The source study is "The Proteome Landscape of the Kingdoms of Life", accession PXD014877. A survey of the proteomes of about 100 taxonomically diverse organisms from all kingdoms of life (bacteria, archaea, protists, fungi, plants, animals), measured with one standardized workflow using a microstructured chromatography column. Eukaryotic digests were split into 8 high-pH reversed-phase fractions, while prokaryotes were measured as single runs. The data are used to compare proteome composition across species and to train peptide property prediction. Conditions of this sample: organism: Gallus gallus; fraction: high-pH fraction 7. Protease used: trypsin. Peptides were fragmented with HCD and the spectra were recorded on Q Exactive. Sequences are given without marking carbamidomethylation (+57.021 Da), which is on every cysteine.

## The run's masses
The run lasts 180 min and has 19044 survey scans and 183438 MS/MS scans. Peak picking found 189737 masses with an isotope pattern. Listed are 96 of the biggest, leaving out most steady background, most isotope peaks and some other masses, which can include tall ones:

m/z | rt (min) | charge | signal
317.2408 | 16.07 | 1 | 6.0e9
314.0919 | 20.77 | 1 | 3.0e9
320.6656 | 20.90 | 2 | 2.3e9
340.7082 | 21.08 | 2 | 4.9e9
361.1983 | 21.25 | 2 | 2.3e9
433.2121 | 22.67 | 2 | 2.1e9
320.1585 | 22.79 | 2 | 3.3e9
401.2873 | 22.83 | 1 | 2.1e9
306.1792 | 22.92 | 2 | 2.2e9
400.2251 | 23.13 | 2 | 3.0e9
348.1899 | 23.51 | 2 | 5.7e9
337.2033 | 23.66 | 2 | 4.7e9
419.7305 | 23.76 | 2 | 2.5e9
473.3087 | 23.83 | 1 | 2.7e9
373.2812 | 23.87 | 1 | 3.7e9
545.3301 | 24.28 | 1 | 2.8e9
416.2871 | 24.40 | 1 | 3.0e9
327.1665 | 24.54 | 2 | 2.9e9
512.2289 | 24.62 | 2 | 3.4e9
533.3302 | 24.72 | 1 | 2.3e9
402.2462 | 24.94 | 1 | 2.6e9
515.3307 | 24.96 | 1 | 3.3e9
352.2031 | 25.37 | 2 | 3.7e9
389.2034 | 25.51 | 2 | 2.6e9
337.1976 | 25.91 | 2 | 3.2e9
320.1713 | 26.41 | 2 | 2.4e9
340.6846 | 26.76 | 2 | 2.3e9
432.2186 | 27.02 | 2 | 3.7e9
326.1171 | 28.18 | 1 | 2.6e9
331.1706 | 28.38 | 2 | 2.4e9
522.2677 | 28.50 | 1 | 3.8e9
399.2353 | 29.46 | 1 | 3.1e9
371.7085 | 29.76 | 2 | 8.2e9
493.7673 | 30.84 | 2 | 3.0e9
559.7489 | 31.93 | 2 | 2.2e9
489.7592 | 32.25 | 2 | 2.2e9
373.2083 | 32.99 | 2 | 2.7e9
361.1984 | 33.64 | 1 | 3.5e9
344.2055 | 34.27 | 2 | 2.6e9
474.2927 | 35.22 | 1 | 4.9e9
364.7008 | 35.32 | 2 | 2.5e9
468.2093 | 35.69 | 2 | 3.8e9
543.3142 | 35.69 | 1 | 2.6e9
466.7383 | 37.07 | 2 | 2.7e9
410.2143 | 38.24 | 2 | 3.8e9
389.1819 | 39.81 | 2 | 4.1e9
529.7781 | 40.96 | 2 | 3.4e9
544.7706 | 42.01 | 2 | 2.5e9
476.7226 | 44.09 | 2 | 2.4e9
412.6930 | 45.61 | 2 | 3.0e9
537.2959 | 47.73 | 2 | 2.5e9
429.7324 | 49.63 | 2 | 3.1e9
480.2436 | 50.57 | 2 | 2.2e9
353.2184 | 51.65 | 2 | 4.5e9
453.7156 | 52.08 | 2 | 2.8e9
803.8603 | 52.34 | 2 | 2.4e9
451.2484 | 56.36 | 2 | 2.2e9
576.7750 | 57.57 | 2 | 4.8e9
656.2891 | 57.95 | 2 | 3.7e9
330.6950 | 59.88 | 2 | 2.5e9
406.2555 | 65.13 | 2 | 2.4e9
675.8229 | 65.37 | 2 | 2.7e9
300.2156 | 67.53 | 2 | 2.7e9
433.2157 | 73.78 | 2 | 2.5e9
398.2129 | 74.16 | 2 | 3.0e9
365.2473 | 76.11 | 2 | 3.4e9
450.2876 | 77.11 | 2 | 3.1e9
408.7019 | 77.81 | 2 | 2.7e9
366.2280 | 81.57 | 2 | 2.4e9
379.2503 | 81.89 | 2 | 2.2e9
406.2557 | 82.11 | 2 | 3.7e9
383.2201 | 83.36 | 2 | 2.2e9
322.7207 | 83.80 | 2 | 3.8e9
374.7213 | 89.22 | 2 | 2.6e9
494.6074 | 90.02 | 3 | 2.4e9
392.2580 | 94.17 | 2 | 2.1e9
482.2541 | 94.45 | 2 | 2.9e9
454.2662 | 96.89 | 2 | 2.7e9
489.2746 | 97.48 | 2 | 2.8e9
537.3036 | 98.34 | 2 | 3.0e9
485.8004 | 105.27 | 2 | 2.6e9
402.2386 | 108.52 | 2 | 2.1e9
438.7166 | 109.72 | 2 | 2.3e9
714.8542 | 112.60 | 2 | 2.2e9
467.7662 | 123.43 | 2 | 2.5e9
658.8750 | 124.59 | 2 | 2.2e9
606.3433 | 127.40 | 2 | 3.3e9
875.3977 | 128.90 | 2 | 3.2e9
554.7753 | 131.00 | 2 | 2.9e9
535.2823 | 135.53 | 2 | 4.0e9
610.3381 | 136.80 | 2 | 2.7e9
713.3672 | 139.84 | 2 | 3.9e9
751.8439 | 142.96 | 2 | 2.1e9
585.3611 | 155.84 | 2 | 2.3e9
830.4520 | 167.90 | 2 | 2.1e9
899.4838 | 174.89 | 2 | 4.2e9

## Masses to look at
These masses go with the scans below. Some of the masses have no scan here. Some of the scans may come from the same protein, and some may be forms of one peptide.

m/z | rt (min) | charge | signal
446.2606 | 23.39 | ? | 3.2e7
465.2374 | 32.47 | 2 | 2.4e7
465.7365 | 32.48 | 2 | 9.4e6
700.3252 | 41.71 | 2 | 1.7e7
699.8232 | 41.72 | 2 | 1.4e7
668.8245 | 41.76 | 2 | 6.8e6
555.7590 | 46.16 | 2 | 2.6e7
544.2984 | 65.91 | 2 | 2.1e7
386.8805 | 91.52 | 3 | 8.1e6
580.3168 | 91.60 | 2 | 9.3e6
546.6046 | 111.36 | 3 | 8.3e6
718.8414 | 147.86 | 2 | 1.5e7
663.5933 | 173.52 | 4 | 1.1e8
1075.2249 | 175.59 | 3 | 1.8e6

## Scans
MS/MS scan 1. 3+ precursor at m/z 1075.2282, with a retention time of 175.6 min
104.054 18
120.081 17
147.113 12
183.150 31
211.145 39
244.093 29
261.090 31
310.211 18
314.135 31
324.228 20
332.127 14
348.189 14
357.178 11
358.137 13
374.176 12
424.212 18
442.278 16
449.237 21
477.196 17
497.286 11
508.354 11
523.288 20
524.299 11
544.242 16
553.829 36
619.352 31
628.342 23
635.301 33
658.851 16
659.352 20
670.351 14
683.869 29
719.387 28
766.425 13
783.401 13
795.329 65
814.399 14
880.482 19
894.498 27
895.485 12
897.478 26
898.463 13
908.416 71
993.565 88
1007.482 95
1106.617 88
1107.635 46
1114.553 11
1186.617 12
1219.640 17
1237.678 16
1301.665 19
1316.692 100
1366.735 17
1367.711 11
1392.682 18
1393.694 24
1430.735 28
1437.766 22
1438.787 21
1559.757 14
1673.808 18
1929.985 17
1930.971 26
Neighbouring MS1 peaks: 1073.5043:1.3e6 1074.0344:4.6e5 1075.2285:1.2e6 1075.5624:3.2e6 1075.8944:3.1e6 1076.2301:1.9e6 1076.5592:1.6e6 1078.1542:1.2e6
Ions assigned: 147.113 (y1), 348.189 (y4), 449.237 (y5), 635.301 (y7), 795.329 (y8), 908.416 (y9), 1007.482 (y10), 1219.640 (y12), 1316.692 (y13), 658.851 (y13(2+)), 1430.735 (y14), 1673.808 (y16), 211.145 (b2), 324.228 (b3), 508.354 (b5), 894.498 (b8), 993.565 (b9), 1237.678 (b11), 1366.735 (b12), 1437.766 (b13), 183.150 (a2), 244.093 (internal NE), 261.090 (internal ME), 310.211 (internal PIV), 332.127 (internal MEA), 357.178 (internal EQV), 358.137 (internal NEN), 374.176 (internal IME), 104.054 (imm M), 659.352 (y13(2+)+i)
Match: LPILAEEQVIMEAINENPIVVICGETGSGK
Estimated confidence: high

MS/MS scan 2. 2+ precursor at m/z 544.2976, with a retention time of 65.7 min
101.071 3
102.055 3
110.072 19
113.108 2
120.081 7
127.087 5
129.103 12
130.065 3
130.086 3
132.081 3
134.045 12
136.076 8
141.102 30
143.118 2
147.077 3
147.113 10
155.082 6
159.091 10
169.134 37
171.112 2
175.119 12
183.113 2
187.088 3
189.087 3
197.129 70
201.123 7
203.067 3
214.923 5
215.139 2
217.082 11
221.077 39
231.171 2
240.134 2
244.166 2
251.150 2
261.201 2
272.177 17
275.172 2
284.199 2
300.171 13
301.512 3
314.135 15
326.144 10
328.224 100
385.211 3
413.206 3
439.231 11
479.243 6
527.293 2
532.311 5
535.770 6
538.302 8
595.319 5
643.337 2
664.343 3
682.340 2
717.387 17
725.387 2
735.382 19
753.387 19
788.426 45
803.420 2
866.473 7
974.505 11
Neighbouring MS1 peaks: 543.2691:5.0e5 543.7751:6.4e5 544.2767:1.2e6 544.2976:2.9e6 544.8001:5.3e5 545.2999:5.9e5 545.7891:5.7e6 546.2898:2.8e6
Ions assigned: 147.113 (y1), 275.172 (y2), 532.311 (y5), 717.387 (y7), 788.426 (y8), 974.505 (y9), 300.171 (b2), 129.103 (y1-H2O), 130.086 (y1-NH3), 643.337 (y6-NH3), 479.243 (y9-NH3(2+)), 272.177 (a2), 101.071 (imm Q), 159.091 (imm W)
Match: IWAGQGSLQK
Estimated confidence: very high

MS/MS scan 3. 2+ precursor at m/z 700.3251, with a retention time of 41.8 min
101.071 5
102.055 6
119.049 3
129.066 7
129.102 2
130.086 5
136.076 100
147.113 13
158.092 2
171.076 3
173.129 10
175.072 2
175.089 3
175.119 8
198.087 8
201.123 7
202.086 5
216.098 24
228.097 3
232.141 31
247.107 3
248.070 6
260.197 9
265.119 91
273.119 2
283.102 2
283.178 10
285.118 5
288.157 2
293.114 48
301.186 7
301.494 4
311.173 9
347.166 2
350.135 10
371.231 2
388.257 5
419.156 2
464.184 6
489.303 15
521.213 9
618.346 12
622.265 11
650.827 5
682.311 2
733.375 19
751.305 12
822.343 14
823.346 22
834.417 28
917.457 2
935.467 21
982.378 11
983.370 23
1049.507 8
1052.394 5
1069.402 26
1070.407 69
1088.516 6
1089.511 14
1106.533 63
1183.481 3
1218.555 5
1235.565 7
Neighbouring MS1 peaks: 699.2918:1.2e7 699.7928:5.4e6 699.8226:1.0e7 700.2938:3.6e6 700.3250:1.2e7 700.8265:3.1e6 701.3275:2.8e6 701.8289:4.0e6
Ions assigned: 147.113 (y1), 260.197 (y2), 388.257 (y3), 489.303 (y4), 618.346 (y5), 733.375 (y6), 834.417 (y7), 935.467 (y8), 1049.507 (y9), 1106.533 (y10), 1235.565 (y11), 293.114 (b2), 350.135 (b3), 129.102 (y1-H2O), 130.086 (y1-NH3), 371.231 (y3-NH3), 917.457 (y8-H2O), 1088.516 (y10-H2O), 1089.511 (y10-NH3), 1218.555 (y11-NH3), 265.119 (a2), 198.087 (internal NT-H2O), 216.098 (internal NT), 273.119 (internal GNT), 101.071 (imm Q), 102.055 (imm E), 136.076 (imm Y)
Match: YEGNTTDETQIK via the M+1 peak
Estimated confidence: very high

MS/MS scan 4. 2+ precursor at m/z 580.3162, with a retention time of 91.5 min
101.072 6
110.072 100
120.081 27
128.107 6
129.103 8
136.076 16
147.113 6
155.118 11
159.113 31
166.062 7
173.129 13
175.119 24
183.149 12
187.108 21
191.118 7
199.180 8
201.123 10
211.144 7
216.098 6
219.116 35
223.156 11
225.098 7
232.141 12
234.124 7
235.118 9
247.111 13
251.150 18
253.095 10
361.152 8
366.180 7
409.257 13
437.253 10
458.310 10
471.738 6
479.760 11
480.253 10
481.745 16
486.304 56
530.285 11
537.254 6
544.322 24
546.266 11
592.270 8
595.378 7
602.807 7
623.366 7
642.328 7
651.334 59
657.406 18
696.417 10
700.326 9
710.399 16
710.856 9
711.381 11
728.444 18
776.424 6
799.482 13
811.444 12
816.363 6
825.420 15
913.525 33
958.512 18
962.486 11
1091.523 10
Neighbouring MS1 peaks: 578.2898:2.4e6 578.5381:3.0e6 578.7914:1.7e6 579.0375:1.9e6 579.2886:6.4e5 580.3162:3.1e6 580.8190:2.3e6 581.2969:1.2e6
Ions assigned: 175.119 (y1), 458.310 (y4), 696.417 (y6), 811.444 (y7), 958.512 (y8), 479.760 (y8(2+)), 530.285 (y9(2+)), 201.123 (b2), 173.129 (a2), 110.072 (imm H), 120.081 (imm F)
Match: VTFDTHALVR via the M+1 peak
Estimated confidence: high

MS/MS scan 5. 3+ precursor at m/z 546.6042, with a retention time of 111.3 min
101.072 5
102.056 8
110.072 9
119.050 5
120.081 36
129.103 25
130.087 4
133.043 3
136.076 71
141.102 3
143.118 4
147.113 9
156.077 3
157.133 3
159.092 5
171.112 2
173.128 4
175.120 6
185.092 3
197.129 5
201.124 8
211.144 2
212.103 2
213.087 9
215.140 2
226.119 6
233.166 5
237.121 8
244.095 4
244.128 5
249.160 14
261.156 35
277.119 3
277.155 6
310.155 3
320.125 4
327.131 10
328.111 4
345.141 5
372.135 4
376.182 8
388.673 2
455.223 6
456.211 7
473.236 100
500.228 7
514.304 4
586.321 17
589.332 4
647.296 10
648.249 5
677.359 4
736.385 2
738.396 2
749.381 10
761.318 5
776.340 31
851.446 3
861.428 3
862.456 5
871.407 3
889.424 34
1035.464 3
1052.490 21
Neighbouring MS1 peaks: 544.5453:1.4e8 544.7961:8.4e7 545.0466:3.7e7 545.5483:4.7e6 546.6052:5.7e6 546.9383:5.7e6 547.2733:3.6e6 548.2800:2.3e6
Ions assigned: 147.113 (y1), 261.156 (y2), 376.182 (y3), 473.236 (y4), 237.121 (y4(2+)), 586.321 (y5), 749.381 (y6), 862.456 (y7), 500.228 (b4), 647.296 (b5), 776.340 (b6), 388.673 (b6(2+)), 889.424 (b7), 1052.490 (b8), 129.103 (y1-H2O), 130.087 (y1-NH3), 244.128 (y2-NH3), 455.223 (y4-H2O), 456.211 (y4-NH3), 871.407 (b7-H2O), 1035.464 (b8-NH3), 861.428 (a7), 185.092 (internal PD-CO), 211.144 (internal IP), 212.103 (internal PN), 213.087 (internal PD), 249.160 (internal LY-CO), 277.119 (internal FE), 277.155 (internal LY), 327.131 (internal PDN), 372.135 (internal PNC), 648.249 (internal PNCFE), 102.056 (imm E), 120.081 (imm F), 133.043 (imm C(cam)), 136.076 (imm Y)
Match: KPNCFELYIPDNK
Estimated confidence: very high

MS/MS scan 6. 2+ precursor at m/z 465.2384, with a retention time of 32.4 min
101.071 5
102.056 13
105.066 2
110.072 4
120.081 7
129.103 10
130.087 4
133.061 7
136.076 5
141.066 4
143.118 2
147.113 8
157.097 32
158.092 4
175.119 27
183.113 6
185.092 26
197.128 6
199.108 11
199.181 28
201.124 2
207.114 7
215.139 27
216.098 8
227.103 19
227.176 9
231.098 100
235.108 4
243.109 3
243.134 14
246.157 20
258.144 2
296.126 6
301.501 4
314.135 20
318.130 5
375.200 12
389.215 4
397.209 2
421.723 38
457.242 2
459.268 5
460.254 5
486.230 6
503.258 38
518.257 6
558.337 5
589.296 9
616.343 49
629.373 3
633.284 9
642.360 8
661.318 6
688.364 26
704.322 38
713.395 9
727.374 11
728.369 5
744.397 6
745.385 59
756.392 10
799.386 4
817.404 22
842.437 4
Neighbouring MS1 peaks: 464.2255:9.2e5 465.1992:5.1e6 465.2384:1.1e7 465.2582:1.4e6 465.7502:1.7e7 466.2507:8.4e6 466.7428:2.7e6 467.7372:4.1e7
Ions assigned: 175.119 (y1), 246.157 (y2), 375.200 (y3), 503.258 (y4), 616.343 (y5), 745.385 (y6), 842.437 (y7), 421.723 (y7(2+)), 185.092 (b2), 314.135 (b3), 158.092 (y1-NH3), 486.230 (y4-NH3), 727.374 (y6-H2O), 296.126 (b3-H2O), 157.097 (a2), 199.108 (internal PE-CO), 215.139 (internal EI-CO), 227.103 (internal PE), 243.134 (internal EI), 101.071 (imm Q), 102.056 (imm E)
Match: SPEIQEAR
Estimated confidence: very high

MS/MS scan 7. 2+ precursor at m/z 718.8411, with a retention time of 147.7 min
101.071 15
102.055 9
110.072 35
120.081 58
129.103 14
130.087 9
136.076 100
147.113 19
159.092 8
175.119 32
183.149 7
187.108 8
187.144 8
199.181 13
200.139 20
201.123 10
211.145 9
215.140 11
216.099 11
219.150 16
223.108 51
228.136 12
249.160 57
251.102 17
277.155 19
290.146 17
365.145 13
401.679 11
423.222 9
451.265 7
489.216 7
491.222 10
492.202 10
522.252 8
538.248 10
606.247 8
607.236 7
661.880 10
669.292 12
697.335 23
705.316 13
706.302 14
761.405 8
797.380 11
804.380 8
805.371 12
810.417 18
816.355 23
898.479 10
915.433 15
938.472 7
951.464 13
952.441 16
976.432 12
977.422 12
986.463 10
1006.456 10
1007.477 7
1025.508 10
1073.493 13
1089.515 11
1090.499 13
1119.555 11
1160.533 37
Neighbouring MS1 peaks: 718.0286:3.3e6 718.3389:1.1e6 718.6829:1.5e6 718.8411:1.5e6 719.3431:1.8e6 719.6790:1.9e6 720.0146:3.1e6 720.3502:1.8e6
Ions assigned: 147.113 (y1), 423.222 (y3), 538.248 (y4), 669.292 (y5), 816.355 (y6), 915.433 (y7), 986.463 (y8), 1073.493 (y9), 1160.533 (y10), 277.155 (b2), 522.252 (b5), 129.103 (y1-H2O), 130.087 (y1-NH3), 249.160 (a2), 102.055 (imm E), 120.081 (imm F), 136.076 (imm Y)
Match: LYSSAVFMDFEK
Estimated confidence: very high

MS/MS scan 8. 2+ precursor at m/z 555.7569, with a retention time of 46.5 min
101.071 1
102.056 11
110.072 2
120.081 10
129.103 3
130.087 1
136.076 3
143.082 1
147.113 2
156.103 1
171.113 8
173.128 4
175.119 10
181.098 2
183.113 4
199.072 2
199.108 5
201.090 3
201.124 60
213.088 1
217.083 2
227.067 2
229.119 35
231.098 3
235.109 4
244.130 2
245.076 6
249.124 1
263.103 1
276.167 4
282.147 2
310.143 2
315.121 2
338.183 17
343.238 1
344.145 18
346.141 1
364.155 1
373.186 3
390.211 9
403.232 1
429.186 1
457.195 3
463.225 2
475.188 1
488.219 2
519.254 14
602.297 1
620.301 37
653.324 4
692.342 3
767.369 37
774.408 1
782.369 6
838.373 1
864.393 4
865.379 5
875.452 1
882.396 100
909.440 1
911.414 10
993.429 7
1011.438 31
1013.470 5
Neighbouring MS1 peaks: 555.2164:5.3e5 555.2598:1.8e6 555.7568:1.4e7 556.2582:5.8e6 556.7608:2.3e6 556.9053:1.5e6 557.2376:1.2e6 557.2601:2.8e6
Ions assigned: 175.119 (y1), 276.167 (y2), 390.211 (y3), 519.254 (y4), 620.301 (y5), 767.369 (y6), 882.396 (y7), 1011.438 (y8), 229.119 (b2), 344.145 (b3), 373.186 (y3-NH3), 864.393 (y7-H2O), 993.429 (y8-H2O), 201.124 (a2), 213.088 (internal TE-H2O), 217.083 (internal ED-CO), 227.067 (internal ED-H2O), 231.098 (internal TE), 235.109 (internal DF-CO), 245.076 (internal ED), 249.124 (internal FT), 263.103 (internal DF), 102.056 (imm E), 120.081 (imm F)
Match: VEDFTENTR
Estimated confidence: very high

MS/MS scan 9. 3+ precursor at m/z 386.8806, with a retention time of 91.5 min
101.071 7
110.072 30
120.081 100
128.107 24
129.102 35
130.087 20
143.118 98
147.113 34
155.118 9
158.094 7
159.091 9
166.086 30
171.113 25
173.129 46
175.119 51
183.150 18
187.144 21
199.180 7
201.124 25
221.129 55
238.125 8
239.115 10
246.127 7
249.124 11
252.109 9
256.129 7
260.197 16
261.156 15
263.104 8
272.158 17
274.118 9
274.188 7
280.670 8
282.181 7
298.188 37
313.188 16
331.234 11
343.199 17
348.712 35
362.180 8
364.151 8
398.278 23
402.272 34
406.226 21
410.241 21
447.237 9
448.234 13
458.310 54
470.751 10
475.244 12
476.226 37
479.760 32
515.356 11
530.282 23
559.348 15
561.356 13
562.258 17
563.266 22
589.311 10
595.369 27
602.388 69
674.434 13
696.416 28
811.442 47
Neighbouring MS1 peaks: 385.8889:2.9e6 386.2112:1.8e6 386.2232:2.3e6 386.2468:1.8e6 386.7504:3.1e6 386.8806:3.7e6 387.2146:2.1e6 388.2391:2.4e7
Ions assigned: 175.119 (y1), 274.188 (y2), 458.310 (y4), 595.369 (y5), 298.188 (y5(2+)), 696.416 (y6), 348.712 (y6(2+)), 811.442 (y7), 406.226 (y7(2+)), 479.760 (y8(2+)), 530.282 (y9(2+)), 201.124 (b2), 158.094 (y1-NH3), 470.751 (y8-H2O(2+)), 173.129 (a2), 364.151 (internal TFD), 110.072 (imm H), 120.081 (imm F)
Match: VTFDTHALVR
Estimated confidence: very high

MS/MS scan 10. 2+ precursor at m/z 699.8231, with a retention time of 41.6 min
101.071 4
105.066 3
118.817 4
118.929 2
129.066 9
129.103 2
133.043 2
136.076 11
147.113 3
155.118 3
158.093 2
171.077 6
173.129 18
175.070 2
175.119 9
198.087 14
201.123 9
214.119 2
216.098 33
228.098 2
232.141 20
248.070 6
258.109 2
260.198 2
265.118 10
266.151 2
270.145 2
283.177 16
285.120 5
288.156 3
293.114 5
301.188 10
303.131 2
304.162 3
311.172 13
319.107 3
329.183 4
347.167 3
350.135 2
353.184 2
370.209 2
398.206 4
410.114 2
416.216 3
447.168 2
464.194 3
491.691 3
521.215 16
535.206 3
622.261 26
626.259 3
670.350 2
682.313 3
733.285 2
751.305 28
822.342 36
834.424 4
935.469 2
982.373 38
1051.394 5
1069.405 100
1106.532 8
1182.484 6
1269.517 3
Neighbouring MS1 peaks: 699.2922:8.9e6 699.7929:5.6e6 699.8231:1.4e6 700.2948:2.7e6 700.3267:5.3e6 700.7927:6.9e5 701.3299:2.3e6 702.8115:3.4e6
Ions assigned: 147.113 (y1), 260.198 (y2), 834.424 (y7), 935.469 (y8), 1106.532 (y10), 293.114 (b2), 350.135 (b3), 129.103 (y1-H2O), 265.118 (a2), 101.071 (imm Q), 136.076 (imm Y)
Match: YEGNTTDETQIK
Estimated confidence: high
Another precursor seems to contribute: GASISCAETGCER (2+), giving 129.066 (b2), 175.119 (y1), 216.098 (b3), 304.162 (y2), 329.183 (b4), 416.216 (b5), 464.194 (y3), 521.215 (y4), 622.261 (y5), 751.305 (y6), 822.342 (y7), 982.373 (y8), 1069.405 (y9), 1182.484 (y10), 1269.517 (y11)

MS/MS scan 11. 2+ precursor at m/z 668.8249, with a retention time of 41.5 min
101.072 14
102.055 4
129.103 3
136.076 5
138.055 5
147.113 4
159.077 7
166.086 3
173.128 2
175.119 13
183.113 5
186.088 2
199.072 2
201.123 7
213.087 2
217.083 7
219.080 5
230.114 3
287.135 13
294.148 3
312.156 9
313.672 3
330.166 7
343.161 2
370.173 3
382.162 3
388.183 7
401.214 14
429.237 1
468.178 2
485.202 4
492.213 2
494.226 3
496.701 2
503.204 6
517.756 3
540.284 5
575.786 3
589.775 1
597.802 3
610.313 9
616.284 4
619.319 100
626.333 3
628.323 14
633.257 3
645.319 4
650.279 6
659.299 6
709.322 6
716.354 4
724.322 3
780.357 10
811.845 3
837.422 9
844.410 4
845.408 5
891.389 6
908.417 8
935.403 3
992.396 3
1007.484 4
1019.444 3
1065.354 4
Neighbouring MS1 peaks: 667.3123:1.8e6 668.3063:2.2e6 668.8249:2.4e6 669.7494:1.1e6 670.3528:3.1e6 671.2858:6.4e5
Ions assigned: 147.113 (y1), 294.148 (y2), 494.226 (y4), 709.322 (y6), 780.357 (y7), 908.417 (y8), 1007.484 (y9), 201.123 (b2), 330.166 (b3), 429.237 (b4), 628.323 (b6), 129.103 (y1-H2O), 645.319 (y6-CH4SO), 716.354 (y7-CH4SO), 891.389 (y8-NH3), 183.113 (b2-H2O), 312.156 (b3-H2O), 610.313 (b6-H2O), 173.128 (a2), 287.135 (internal QAS), 101.072 (imm Q), 102.055 (imm E)
Match: LSEVQASQAEM[Oxidation]K
Estimated confidence: very high

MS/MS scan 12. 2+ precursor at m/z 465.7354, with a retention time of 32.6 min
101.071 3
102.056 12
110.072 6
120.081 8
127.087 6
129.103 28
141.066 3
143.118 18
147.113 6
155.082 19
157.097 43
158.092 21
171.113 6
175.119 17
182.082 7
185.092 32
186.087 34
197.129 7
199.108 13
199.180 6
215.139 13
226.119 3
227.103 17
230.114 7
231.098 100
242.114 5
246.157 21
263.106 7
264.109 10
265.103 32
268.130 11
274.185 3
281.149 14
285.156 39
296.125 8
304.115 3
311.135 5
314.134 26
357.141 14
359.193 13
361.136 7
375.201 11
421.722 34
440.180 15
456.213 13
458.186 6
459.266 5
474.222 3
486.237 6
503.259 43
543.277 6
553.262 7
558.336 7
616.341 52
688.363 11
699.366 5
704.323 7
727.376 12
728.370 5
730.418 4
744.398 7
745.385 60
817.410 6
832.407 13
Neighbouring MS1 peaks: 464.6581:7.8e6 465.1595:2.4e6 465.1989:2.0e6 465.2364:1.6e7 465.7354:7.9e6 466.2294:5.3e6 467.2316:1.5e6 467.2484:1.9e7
Ions assigned: 175.119 (y1), 246.157 (y2), 375.201 (y3), 503.259 (y4), 616.341 (y5), 745.385 (y6), 421.722 (y7(2+)), 185.092 (b2), 314.134 (b3), 158.092 (y1-NH3), 486.237 (y4-NH3), 727.376 (y6-H2O), 296.125 (b3-H2O), 157.097 (a2), 101.071 (imm Q), 102.056 (imm E)
Match: SPEIQEAR via the M+1 peak
Estimated confidence: high

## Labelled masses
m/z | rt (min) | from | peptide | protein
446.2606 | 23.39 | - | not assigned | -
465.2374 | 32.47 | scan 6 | SPEIQEAR | DHX37
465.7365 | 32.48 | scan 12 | SPEIQEAR via the M+1 peak | DHX37
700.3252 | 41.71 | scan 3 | YEGNTTDETQIK via the M+1 peak | DHX37
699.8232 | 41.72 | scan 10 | YEGNTTDETQIK | DHX37
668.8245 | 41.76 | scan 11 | LSEVQASQAEM[Oxidation]K | DHX37
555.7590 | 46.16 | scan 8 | VEDFTENTR | DHX37
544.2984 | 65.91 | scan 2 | IWAGQGSLQK | DHX37
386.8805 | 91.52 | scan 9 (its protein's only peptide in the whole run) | VTFDTHALVR | CCDC90B (rests on one peptide)
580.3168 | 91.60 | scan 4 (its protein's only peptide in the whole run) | VTFDTHALVR via the M+1 peak | CCDC90B (rests on one peptide)
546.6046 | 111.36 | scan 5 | KPNCFELYIPDNK | CYTH1
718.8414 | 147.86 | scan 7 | LYSSAVFMDFEK | DHX37
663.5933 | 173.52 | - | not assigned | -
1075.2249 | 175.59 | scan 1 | LPILAEEQVIMEAINENPIVVICGETGSGK | DHX37

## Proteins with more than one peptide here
- Scans 1, 2, 3, 6, 7, 8, 10, 11 and 12: 7 peptides of Activating signal cointegrator 1 complex subunit 3 (DHX37, A0A8V0Z9G4). These scans cover residues 101-112, 232-239, 242-271, 325-336, 403-411, 669-680 and 828-837 of its 1142 residues.